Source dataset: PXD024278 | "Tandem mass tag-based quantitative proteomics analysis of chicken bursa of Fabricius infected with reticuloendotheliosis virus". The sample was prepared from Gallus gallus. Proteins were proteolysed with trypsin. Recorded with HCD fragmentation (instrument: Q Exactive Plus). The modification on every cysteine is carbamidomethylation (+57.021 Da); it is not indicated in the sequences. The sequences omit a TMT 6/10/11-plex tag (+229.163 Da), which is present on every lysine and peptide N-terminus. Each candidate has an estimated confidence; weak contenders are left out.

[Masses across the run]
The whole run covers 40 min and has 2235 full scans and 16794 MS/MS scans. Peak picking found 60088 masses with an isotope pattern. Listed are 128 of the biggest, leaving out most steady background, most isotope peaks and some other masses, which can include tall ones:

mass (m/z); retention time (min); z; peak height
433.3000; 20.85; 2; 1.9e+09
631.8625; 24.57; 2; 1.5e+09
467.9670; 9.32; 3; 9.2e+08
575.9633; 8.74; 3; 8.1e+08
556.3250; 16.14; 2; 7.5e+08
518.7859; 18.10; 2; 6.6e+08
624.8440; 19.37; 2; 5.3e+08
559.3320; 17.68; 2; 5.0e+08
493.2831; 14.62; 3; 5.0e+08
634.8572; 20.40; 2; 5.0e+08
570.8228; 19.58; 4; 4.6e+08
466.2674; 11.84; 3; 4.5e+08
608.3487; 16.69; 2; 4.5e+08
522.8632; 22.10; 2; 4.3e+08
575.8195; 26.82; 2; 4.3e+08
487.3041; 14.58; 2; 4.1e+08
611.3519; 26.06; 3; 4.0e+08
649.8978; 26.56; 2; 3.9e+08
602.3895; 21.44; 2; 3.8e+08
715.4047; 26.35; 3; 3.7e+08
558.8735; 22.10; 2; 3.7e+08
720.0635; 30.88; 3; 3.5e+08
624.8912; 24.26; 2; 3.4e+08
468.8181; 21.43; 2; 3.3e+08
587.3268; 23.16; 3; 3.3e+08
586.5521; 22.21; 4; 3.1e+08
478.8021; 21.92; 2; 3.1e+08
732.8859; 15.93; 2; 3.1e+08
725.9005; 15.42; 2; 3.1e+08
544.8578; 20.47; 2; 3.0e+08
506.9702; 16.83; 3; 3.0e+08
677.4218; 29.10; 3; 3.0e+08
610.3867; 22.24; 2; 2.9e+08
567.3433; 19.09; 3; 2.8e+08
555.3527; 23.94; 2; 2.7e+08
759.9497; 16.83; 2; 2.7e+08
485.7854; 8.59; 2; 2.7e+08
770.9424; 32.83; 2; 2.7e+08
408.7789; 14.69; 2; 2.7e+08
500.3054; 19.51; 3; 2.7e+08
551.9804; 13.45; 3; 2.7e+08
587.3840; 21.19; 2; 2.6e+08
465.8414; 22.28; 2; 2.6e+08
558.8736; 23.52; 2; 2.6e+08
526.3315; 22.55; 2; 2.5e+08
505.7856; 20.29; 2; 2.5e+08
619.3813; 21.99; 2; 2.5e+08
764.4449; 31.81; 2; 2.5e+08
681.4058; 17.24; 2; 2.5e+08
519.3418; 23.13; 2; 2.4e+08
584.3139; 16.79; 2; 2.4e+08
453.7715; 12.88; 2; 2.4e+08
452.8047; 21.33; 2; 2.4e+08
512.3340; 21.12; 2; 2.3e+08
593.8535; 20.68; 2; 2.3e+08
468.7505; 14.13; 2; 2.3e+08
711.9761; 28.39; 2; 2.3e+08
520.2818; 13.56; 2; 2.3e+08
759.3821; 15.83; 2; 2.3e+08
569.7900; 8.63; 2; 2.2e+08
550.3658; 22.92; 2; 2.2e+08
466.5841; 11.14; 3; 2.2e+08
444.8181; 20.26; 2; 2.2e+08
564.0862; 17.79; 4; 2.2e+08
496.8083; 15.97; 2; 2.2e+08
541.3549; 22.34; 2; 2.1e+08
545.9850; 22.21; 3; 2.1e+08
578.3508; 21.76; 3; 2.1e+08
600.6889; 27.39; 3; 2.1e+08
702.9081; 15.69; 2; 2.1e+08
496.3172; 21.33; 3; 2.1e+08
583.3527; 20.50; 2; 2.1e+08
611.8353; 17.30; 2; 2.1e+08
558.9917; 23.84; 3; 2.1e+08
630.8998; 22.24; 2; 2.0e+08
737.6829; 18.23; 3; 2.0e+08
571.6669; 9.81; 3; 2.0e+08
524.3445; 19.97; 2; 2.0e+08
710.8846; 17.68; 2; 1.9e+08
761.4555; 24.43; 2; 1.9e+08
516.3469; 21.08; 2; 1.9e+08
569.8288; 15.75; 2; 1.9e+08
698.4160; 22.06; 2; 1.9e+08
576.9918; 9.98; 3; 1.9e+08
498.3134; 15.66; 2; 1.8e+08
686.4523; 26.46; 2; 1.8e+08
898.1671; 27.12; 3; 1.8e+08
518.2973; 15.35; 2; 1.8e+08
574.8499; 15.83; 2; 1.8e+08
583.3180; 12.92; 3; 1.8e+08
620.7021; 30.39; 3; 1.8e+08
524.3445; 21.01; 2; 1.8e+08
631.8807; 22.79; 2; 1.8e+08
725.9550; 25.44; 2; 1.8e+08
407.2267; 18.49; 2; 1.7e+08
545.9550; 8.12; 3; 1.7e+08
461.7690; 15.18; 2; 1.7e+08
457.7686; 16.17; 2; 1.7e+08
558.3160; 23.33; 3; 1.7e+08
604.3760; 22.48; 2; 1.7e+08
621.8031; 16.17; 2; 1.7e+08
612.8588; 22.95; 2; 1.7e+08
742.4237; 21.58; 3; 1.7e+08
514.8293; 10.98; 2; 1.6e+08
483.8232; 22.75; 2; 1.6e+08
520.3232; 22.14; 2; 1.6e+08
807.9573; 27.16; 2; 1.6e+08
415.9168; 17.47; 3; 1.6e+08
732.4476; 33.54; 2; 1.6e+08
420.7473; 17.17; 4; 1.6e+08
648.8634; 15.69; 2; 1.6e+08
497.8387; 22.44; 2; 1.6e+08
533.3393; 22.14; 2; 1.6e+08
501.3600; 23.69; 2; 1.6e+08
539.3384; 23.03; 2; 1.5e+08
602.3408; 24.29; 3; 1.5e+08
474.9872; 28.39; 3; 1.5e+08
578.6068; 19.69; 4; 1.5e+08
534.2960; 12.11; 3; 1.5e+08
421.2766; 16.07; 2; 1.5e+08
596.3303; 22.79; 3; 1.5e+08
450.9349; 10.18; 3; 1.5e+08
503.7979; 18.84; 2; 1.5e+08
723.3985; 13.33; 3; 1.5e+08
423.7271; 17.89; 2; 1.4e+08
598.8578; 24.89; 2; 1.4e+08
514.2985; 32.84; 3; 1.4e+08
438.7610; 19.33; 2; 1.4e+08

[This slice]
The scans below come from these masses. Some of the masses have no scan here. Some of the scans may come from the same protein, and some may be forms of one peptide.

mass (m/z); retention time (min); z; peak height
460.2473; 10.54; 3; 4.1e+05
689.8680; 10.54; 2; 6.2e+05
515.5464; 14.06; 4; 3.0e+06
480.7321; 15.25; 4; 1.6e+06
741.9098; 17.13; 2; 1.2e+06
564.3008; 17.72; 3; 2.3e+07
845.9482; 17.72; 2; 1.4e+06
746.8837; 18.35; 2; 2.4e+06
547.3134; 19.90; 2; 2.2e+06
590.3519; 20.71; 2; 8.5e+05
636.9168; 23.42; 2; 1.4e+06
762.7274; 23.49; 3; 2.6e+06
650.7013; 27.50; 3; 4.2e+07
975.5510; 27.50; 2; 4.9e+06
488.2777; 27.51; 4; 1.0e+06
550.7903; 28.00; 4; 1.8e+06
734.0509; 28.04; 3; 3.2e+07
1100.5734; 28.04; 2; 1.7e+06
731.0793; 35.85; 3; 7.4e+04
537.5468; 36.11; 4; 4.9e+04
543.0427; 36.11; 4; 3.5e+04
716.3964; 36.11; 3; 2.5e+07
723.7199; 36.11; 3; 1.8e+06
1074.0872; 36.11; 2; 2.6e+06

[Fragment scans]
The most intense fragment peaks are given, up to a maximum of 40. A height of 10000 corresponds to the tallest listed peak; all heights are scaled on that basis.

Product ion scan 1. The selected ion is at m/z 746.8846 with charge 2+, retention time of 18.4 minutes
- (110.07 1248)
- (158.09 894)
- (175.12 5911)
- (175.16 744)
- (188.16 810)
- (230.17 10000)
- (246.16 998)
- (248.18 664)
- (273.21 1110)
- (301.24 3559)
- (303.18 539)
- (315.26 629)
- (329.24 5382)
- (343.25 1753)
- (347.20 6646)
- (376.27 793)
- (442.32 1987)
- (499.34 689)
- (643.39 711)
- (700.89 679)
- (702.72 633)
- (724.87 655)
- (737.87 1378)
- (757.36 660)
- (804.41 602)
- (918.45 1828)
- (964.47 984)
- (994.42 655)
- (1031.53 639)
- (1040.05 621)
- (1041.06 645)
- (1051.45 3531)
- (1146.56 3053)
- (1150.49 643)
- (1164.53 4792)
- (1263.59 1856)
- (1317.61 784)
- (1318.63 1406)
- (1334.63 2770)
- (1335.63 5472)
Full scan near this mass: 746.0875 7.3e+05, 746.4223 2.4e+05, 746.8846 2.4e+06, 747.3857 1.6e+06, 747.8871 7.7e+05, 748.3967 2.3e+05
Fragment ions: 175.12 y1 +R; 246.16 y2 +A; 347.20 y3 +T; 994.42 y9; 1051.45 y10 +G; 1164.53 y11 +I; 329.24 b1 +V; 442.32 b2 +I; 499.34 b3 +G; 643.39 b5 +SG; 918.45 b7 +CN[Deamidated]; 1031.53 b8 +L; 1146.56 b9 +D; 1318.63 b11 +TA; 158.09 y1-NH3; 301.24 a1; 737.87 parent-H2O^2; 230.17 cleaved tag
Suggested sequence: VIGSGCN[Deamidated]LDTAR (very likely)
Source protein: L-lactate dehydrogenase B chain (LDHB, P00337)

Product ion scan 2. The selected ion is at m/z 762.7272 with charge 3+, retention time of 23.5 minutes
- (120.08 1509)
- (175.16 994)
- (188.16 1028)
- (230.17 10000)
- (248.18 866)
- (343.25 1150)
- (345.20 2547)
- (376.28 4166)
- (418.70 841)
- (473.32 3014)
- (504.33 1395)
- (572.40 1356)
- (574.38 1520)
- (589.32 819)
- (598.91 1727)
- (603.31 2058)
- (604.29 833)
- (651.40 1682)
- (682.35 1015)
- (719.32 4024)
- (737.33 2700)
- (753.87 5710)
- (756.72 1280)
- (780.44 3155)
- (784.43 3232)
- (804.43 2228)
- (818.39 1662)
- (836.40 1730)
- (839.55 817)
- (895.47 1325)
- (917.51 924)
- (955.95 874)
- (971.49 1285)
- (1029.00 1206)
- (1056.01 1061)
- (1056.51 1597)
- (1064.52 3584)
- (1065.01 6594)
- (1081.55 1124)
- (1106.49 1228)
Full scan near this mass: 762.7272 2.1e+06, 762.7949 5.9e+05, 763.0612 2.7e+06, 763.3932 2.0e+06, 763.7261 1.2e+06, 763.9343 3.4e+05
Fragment ions: 376.28 y1 +K; 504.33 y2 +Q; 651.40 y3 +F; 780.44 y4 +E; 895.47 y5 +D; 1081.55 y6 +W; 784.43 y8^2 +KE; 971.49 y11^2 +QMD; 345.20 b1 +D; 604.29 b3 +QM; 719.32 b4 +D; 603.31 b6^2 +KE; 753.87 b8^2 +WD; 818.39 b9^2 +E; 955.95 b11^2 +FQ; 1064.52 y6-NH3; 756.72 parent-H2O^3; 120.08 immonium F; 230.17 cleaved tag
Suggested sequence: DQMDKEWDEFQK (near certain)
Source protein: Zinc finger protein 830 (ZNF830, A0A8V0XRA6)

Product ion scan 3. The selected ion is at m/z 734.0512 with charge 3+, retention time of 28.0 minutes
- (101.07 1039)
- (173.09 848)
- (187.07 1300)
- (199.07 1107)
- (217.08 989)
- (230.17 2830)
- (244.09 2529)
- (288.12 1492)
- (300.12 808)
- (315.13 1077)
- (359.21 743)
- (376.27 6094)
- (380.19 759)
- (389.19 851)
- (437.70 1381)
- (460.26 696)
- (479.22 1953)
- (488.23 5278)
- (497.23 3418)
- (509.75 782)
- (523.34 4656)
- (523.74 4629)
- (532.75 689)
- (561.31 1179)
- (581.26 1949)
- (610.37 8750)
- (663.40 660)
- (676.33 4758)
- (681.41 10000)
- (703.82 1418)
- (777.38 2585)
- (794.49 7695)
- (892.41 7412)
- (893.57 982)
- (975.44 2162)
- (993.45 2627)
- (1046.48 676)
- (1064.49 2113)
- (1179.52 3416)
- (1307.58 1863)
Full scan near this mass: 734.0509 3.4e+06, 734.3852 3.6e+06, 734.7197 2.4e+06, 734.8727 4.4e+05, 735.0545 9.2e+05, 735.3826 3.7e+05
Fragment ions: 376.27 y1 +K; 523.34 y2 +F; 610.37 y3 +S; 681.41 y4 +A; 794.49 y5 +I; 893.57 y6 +V; 359.21 b1 +E; 460.26 b2 +T; 561.31 b3 +T; 676.33 b4 +D; 777.38 b5 +T; 892.41 b6 +D; 993.45 b7 +T; 1064.49 b8 +A; 1179.52 b9 +D; 1307.58 b10 +Q; 663.40 y4-H2O; 975.44 b7-H2O; 1046.48 b8-H2O; 173.09 internal-TA; 187.07 internal-AD; 199.07 internal-TD-H2O; 217.08 internal-TD; 244.09 internal-DQ; 288.12 internal-DTA; 315.13 internal-ADQ; 101.07 immonium Q; 230.17 cleaved tag
Suggested sequence: ETTDTDTADQVIASFK (near certain)
Source protein: Alpha-actinin-4 (ACTN4, Q90734)

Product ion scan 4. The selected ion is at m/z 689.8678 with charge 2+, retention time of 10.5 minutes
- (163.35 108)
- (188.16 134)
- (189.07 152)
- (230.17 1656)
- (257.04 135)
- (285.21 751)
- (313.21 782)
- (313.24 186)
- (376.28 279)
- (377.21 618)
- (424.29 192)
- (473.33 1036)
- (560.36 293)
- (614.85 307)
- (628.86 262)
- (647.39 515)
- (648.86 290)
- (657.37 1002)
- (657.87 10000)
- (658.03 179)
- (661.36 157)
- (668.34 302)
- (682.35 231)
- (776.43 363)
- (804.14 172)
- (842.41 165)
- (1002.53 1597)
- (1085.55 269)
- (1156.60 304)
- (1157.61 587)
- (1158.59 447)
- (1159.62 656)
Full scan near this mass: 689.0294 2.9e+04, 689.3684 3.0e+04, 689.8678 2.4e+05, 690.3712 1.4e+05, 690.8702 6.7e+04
Fragment ions: 376.28 y1 +K; 473.33 y2 +P; 560.36 y3 +S; 647.39 y4 +S; 776.43 y5 +E; 1002.53 y7 +PE; 377.21 b1 +M[Oxidation]; 668.34 b4-CH4SO; 842.41 b6-CH4SO; 657.87 parent-CH4SO^2; 230.17 cleaved tag
Suggested sequence: M[Oxidation]PEESSPK (near certain)
Source protein: Monoglyceride lipase (MGLL, A0A3Q2U9E5)

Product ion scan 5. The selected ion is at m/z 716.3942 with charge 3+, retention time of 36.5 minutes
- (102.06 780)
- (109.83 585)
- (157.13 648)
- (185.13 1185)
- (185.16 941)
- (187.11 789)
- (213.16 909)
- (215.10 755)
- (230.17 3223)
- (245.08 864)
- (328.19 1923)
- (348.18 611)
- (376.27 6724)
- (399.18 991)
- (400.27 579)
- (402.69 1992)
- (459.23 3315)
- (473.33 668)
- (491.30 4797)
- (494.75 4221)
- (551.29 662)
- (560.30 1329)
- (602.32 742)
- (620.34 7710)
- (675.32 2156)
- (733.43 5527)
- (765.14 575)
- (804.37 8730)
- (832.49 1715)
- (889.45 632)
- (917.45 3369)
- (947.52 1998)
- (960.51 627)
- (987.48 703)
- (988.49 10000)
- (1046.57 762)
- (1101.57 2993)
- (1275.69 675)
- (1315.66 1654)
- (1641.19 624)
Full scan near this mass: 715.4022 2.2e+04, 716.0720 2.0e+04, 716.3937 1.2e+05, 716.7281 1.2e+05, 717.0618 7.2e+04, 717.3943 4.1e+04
Fragment ions: 376.27 y1 +K; 491.30 y2 +D; 620.34 y3 +E; 733.43 y4 +L; 832.49 y5 +V; 947.52 y6 +D; 400.27 b2 +GL; 560.30 b3 +C; 675.32 b4 +D; 804.37 b5 +E; 917.45 b6 +L; 988.49 b7 +A; 1101.57 b8 +L; 1315.66 b10 +VD; 602.32 y3-H2O; 157.13 internal-LA-CO; 185.13 internal-LA; 185.16 internal-LV-CO; 187.11 internal-VD-CO; 213.16 internal-LV; 215.10 internal-VD; 245.08 internal-DE; 328.19 internal-LVD; 102.06 immonium E; 230.17 cleaved tag
Suggested sequence: GLCDELALVDVLEDK (near certain)
Source protein: L-lactate dehydrogenase B chain (LDHB, P00337)

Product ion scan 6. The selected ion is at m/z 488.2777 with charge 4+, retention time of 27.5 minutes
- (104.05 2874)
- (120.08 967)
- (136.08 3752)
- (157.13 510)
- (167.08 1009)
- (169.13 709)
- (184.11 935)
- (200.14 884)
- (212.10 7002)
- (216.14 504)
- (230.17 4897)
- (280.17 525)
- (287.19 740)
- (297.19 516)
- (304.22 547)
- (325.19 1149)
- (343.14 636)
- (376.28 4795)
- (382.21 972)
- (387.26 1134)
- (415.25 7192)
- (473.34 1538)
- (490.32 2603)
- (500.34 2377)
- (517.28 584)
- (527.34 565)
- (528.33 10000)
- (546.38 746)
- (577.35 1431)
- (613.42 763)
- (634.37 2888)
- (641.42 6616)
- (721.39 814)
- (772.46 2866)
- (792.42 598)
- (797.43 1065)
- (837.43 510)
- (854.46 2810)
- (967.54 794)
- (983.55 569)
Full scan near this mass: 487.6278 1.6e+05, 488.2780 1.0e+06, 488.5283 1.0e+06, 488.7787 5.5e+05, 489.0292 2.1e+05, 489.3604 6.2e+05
Fragment ions: 376.28 y1 +K; 490.32 y2 +N; 577.35 y3 +S; 634.37 y4 +G; 797.43 y5 +Y; 854.46 y6 +G; 967.54 y7 +I; 287.19 b1 +G; 415.25 b2 +Q; 528.33 b3 +I; 641.42 b4 +L; 772.46 b5 +M; 983.55 b7 +PN; 837.43 y6-NH3; 387.26 a2; 500.34 a3; 613.42 a4; 184.11 internal-PN-CO; 212.10 internal-PN; 325.19 internal-PNI; 343.14 internal-MPN; 382.21 internal-PNIG; 104.05 immonium M; 136.08 immonium Y; 230.17 cleaved tag
Suggested sequence: GQILMPNIGYGSNK (near certain)
Source protein: 60S ribosomal protein L32 (RPL32, A0A8V0Z2T8)

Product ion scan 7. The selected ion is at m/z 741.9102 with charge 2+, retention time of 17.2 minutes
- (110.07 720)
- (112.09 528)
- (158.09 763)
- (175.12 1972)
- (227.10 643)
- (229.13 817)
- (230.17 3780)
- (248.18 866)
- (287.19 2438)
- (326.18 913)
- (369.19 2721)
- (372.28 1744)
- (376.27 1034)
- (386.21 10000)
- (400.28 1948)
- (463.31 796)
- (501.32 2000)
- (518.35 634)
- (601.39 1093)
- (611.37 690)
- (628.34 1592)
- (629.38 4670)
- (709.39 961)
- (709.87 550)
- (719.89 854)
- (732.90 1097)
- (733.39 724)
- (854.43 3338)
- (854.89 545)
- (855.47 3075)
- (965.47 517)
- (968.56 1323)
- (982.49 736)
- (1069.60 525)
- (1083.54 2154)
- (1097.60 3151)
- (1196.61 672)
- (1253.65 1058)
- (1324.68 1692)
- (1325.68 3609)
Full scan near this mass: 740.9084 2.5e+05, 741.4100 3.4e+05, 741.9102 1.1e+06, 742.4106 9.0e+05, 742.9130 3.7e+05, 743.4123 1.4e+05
Fragment ions: 175.12 y1 +R; 386.21 y4 +PGG; 628.34 y6 +IE; 854.43 y8 +PE; 982.49 y9 +Q; 1083.54 y10 +T; 287.19 b1 +G; 400.28 b2 +I; 501.32 b3 +T; 629.38 b4 +Q; 855.47 b6 +PE; 968.56 b7 +I; 1097.60 b8 +E; 158.09 y1-NH3; 369.19 y4-NH3; 965.47 y9-NH3; 611.37 b4-H2O; 372.28 a2; 601.39 a4; 1069.60 a8; 732.90 parent-H2O^2; 733.39 parent-NH3^2; 227.10 internal-PE; 112.09 immonium R-NH3; 230.17 cleaved tag
Suggested sequence: GITQPEIEPGGR (near certain)
Source protein: V-set and immunoglobulin domain containing 10 (VSIG10, A0A8V0Z9T5)

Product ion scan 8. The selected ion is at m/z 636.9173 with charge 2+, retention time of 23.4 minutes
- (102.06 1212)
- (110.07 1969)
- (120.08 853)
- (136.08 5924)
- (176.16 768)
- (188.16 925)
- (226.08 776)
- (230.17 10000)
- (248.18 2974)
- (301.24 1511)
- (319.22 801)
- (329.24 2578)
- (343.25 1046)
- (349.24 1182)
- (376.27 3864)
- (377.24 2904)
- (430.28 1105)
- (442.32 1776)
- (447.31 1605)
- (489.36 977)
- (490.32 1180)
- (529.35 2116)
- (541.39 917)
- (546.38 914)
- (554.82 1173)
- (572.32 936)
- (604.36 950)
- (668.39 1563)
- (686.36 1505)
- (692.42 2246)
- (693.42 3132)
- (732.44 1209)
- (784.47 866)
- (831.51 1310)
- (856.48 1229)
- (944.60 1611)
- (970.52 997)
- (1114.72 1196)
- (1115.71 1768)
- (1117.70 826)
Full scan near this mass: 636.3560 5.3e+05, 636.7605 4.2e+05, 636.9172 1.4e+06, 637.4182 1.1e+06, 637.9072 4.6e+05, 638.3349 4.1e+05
Fragment ions: 376.27 y1 +K; 489.36 y2 +I; 732.44 y4 +NE; 831.51 y5 +V; 944.60 y6 +I; 329.24 b1 +V; 442.32 b2 +I; 541.39 b3 +V; 784.47 b5 +NE; 301.24 a1; 102.06 immonium E; 230.17 cleaved tag
Suggested sequence: VIVNEIK (likely)
Source protein: Nuclear pore complex protein Nup50 (NUP50, A0A8V0YFU8), if the peptide is right

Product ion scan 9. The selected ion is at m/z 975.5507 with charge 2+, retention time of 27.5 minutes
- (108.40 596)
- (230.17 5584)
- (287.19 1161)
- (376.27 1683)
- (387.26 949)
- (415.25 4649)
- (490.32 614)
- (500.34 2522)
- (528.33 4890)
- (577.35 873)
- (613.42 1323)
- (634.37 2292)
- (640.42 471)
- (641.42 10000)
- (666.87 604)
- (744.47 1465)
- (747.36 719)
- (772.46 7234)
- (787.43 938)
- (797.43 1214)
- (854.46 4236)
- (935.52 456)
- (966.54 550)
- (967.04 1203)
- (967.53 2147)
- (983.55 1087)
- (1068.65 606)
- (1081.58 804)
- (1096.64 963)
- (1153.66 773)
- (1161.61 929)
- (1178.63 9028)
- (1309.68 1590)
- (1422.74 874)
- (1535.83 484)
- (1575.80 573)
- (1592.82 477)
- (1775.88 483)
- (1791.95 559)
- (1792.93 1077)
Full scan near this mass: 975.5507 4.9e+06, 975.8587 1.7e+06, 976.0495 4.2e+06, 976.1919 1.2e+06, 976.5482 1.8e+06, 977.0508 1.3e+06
The same neutral mass as scan 6, at another charge and at about the same time. Recurring here: that scan's b7, y1, y2, y3, y4, y5, y6 and y7.
Fragment ions: 376.27 y1 +K; 490.32 y2 +N; 577.35 y3 +S; 634.37 y4 +G; 797.43 y5 +Y; 854.46 y6 +G; 967.53 y7 +I; 1081.58 y8 +N; 1178.63 y9 +P; 1309.68 y10 +M; 1422.74 y11 +L; 1535.83 y12 +I; 287.19 b1 +G; 415.25 b2 +Q; 528.33 b3 +I; 641.42 b4 +L; 772.46 b5 +M; 983.55 b7 +PN; 1096.64 b8 +I; 1153.66 b9 +G; 1161.61 y9-NH3; 387.26 a2; 500.34 a3; 613.42 a4; 744.47 a5; 1068.65 a8; 966.54 parent-H2O^2; 967.04 parent-NH3^2; 230.17 cleaved tag
Suggested sequence: GQILMPNIGYGSNK (near certain)
Source protein: 60S ribosomal protein L32 (RPL32, A0A8V0Z2T8)

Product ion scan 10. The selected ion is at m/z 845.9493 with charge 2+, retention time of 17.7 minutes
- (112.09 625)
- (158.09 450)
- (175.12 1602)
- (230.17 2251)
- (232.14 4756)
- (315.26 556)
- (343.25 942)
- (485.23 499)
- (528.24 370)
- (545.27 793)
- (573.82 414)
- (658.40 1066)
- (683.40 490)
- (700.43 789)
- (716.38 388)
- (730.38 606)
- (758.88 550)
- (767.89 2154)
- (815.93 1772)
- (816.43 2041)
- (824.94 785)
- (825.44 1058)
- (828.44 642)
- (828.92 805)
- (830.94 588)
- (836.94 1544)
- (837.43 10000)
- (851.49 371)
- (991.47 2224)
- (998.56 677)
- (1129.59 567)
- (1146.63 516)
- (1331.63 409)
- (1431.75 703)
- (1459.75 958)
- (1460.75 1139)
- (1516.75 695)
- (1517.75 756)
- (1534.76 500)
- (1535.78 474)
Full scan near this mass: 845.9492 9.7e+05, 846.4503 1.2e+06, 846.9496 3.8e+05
Fragment ions: 175.12 y1 +R; 232.14 y2 +G; 545.27 y5 +PSE; 991.47 y9; 343.25 b1 +L; 700.43 b4 +SNR; 1146.63 b8; 573.82 b8^2; 1459.75 b11 +PSE; 730.38 b11^2; 158.09 y1-NH3; 528.24 y5-NH3; 683.40 b4-NH3; 851.49 b6-NH3; 998.56 b7-NH3; 1129.59 b8-NH3; 315.26 a1; 1431.75 a11; 836.94 parent-H2O^2; 837.43 parent-NH3^2; 112.09 immonium R-NH3; 230.17 cleaved tag; 1460.75 b11 13C
Suggested sequence: LSNRPAFMPSEGR (very likely)
Source protein: Alpha-actinin-4 (ACTN4, Q90734)

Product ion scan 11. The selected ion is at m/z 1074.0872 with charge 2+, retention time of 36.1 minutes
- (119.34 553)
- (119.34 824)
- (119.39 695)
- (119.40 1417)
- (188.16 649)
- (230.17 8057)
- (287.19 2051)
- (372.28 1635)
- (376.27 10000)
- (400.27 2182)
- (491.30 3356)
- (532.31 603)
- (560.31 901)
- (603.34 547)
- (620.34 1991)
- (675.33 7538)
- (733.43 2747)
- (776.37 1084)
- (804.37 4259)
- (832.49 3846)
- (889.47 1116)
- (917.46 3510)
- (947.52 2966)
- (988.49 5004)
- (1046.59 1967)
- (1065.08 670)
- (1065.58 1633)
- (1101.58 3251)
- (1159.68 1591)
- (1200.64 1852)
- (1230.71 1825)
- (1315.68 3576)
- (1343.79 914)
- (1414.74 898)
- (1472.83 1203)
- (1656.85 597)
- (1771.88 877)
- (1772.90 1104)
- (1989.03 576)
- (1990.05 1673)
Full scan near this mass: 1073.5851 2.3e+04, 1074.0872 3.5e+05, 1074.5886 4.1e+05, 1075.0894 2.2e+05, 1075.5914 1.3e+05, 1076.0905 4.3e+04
The same neutral mass as scan 5, at another charge and at about the same time. Shared peaks include that scan's b8, b10, y1, y2, y3, y4, y5 and y6.
Fragment ions: 376.27 y1 +K; 491.30 y2 +D; 620.34 y3 +E; 733.43 y4 +L; 832.49 y5 +V; 947.52 y6 +D; 1046.59 y7 +V; 1159.68 y8 +L; 1230.71 y9 +A; 1343.79 y10 +L; 1472.83 y11 +E; 287.19 b1 +G; 400.27 b2 +L; 560.31 b3 +C; 675.33 b4 +D; 804.37 b5 +E; 917.46 b6 +L; 988.49 b7 +A; 1101.58 b8 +L; 1200.64 b9 +V; 1315.68 b10 +D; 1414.74 b11 +V; 1656.85 b13 +LE; 1771.88 b14 +D; 372.28 a2; 532.31 a3; 889.47 a6; 1065.08 parent-H2O^2; 1065.58 parent-NH3^2; 230.17 cleaved tag
Suggested sequence: GLCDELALVDVLEDK (near certain)
Source protein: L-lactate dehydrogenase B chain (LDHB, P00337)

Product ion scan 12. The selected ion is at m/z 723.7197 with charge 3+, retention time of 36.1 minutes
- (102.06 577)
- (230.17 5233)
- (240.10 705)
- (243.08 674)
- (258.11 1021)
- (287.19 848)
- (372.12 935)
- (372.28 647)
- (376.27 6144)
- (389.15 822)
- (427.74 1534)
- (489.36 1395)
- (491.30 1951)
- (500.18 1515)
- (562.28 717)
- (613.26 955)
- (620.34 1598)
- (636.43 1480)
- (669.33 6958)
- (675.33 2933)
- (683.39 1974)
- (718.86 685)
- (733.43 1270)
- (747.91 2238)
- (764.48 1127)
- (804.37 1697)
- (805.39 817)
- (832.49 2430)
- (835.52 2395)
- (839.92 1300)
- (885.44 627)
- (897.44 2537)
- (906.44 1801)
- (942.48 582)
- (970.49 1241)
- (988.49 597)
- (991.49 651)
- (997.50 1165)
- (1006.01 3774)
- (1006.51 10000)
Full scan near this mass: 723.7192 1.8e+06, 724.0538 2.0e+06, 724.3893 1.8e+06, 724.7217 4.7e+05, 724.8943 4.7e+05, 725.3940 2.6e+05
Relative to scan 5, this peptide measures about 21.98 Da heavier. Recurring here: scan 5's b4, b5, b7, y1, y2, y3, y4 and y5.
Fragment ions: 376.27 y1 +K; 491.30 y2 +D; 620.34 y3 +E; 733.43 y4 +L; 832.49 y5 +V; 683.39 y10^2; 747.91 y11^2 +E; 885.44 y13^2 +CD; 287.19 b1 +G; 675.33 b4 +LCD; 804.37 b5 +E; 988.49 b7 +LA; 970.49 b7-H2O; 372.28 a2; 389.15 internal-LCD; 102.06 immonium E; 230.17 cleaved tag
Suggested sequence: GLCDELALVDVLEDK + a sodium ion in place of a proton (+21.982 Da) (site open) (very likely)
Source protein: L-lactate dehydrogenase B chain (LDHB, P00337)

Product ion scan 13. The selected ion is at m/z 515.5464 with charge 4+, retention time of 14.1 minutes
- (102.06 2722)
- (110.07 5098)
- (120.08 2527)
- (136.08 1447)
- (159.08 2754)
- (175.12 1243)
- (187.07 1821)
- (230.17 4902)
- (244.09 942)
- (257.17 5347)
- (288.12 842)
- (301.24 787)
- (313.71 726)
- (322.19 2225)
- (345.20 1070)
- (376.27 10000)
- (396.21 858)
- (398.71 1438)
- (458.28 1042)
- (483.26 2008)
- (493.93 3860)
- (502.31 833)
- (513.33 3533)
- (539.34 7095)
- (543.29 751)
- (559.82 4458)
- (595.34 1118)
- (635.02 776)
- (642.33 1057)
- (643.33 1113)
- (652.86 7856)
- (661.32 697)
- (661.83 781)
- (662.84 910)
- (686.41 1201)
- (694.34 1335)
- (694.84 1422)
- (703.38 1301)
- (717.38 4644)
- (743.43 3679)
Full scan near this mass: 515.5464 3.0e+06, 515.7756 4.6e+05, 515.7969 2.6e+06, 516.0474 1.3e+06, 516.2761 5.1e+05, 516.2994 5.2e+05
Fragment ions: 376.27 y1 +K; 513.33 y2 +H; 257.17 y2^2; 313.71 y3^2 +L; 502.31 b5^2; 559.82 b6^2 +D; 595.34 b7^2 +A; 652.86 b8^2 +D; 717.38 b9^2 +E; 301.24 a1; 159.08 internal-DA-CO; 187.07 internal-DA; 102.06 immonium E; 110.07 immonium H; 230.17 cleaved tag
Suggested sequence: VKTSEDADELHK (near certain)
Source protein: Nuclear pore complex protein Nup50 (NUP50, A0A8V0YFU8)

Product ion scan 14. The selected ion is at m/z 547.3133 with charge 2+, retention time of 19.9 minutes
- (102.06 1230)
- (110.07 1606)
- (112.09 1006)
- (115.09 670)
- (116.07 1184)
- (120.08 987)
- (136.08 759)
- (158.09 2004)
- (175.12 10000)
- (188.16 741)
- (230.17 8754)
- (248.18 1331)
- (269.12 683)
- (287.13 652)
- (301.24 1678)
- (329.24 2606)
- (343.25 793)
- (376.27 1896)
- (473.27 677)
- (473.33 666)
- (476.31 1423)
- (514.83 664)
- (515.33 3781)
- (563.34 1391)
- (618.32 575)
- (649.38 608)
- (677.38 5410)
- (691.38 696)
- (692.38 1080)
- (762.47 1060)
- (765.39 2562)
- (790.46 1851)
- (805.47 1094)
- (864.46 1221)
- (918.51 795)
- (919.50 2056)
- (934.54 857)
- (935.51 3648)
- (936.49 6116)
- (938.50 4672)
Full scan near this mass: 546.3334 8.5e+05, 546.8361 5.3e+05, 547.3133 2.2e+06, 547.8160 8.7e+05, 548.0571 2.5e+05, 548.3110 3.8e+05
Fragment ions: 175.12 y1 +R; 618.32 y5; 765.39 y6 +F; 329.24 b1 +V; 476.31 b2 +F; 563.34 b3 +S; 677.38 b4 +N; 790.46 b5 +L; 919.50 b6 +E; 158.09 y1-NH3; 287.13 y2-NH3; 301.24 a1; 762.47 a5; 102.06 immonium E; 112.09 immonium R-NH3; 120.08 immonium F; 230.17 cleaved tag
Suggested sequence: VFSNLER (near certain)
Source protein: Golgi SNAP receptor complex member 2 (GOSR2, A0A8V1AC45)

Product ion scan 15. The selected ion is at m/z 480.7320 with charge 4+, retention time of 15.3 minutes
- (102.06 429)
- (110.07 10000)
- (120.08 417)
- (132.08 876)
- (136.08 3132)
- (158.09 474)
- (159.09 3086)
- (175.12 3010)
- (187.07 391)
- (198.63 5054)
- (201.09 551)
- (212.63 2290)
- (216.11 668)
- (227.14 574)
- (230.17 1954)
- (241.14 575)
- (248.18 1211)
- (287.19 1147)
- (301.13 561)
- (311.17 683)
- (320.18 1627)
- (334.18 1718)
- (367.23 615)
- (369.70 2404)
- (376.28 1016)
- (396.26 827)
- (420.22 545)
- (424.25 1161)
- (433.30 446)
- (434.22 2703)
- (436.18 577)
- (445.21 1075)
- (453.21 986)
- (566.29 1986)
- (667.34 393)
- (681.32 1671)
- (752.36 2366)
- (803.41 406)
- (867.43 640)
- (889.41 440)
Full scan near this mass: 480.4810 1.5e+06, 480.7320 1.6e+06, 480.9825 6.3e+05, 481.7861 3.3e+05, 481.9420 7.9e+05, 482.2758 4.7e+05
Fragment ions: 175.12 y1 +R; 453.21 y3 +YD; 566.29 y4 +I; 681.32 y5 +D; 752.36 y6 +A; 889.41 y7 +H; 445.21 y7^2; 287.19 b1 +G; 424.25 b2 +H; 212.63 b2^2; 241.14 b3^2 +G; 667.34 b4 +W; 334.18 b4^2; 369.70 b5^2 +A; 867.43 b6 +E; 434.22 b6^2; 158.09 y1-NH3; 436.18 y3-NH3; 396.26 a2; 187.07 internal-AD; 201.09 internal-AE; 301.13 internal-YH; 102.06 immonium E; 110.07 immonium H; 136.08 immonium Y; 159.09 immonium W; 230.17 cleaved tag
Suggested sequence: GHGWAEYHADIYDR as its M+1 isotope (near certain)
Source protein: 14 kDa phosphohistidine phosphatase (PHPT1, A0A8V1AKJ2)

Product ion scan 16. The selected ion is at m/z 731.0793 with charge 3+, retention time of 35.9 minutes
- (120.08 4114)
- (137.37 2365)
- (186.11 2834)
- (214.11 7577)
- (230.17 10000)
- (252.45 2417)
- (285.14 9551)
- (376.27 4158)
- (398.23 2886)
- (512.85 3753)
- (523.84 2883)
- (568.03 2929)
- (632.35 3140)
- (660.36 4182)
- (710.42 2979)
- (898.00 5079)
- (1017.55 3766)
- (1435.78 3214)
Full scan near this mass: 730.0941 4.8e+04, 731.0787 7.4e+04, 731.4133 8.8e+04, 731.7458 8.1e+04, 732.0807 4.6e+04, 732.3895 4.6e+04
Fragment ions: none
Suggested sequence: unassigned

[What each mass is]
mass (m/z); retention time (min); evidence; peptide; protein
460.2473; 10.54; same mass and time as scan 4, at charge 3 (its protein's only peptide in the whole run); M[Oxidation]PEESSPK; MGLL (rests on one peptide)
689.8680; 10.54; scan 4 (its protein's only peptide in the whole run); M[Oxidation]PEESSPK; MGLL (rests on one peptide)
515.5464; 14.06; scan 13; VKTSEDADELHK; NUP50
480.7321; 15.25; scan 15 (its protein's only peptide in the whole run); GHGWAEYHADIYDR as its M+1 isotope; PHPT1 (rests on one peptide)
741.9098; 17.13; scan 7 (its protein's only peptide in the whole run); GITQPEIEPGGR; VSIG10 (rests on one peptide)
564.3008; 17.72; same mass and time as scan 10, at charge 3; LSNRPAFMPSEGR; ACTN4
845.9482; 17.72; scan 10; LSNRPAFMPSEGR; ACTN4
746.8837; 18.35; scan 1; VIGSGCN[Deamidated]LDTAR; LDHB
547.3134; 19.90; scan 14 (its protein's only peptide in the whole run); VFSNLER; GOSR2 (rests on one peptide)
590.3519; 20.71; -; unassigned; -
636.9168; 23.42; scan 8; VIVNEIK (uncertain); NUP50, if the peptide is right
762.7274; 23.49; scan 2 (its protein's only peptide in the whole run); DQMDKEWDEFQK; ZNF830 (rests on one peptide)
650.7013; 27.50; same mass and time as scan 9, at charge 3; GQILMPNIGYGSNK; RPL32
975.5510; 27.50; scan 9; GQILMPNIGYGSNK; RPL32
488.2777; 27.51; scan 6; GQILMPNIGYGSNK; RPL32
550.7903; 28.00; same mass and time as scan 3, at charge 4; ETTDTDTADQVIASFK; ACTN4
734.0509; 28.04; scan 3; ETTDTDTADQVIASFK; ACTN4
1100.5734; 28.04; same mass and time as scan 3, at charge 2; ETTDTDTADQVIASFK; ACTN4
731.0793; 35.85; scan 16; unassigned; -
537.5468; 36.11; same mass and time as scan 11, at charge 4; GLCDELALVDVLEDK; LDHB
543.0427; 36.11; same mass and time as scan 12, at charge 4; GLCDELALVDVLEDK plus a sodium ion in place of a proton (+21.982 Da), site not determined; LDHB
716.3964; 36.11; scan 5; GLCDELALVDVLEDK; LDHB
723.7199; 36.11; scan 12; GLCDELALVDVLEDK, carrying a sodium ion in place of a proton (+21.982 Da) at an undetermined site; LDHB
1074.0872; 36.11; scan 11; GLCDELALVDVLEDK; LDHB

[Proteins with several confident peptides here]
- Scans 1, 5, 11 and 12: 2 peptides of L-lactate dehydrogenase B chain (LDHB, P00337). These scans cover residues 43-57 and 158-169 of its 333 residues.
- Scans 3 and 10: 2 peptides of Alpha-actinin-4 (ACTN4, Q90734). These scans cover residues 359-371 and 831-846 of its 904 residues.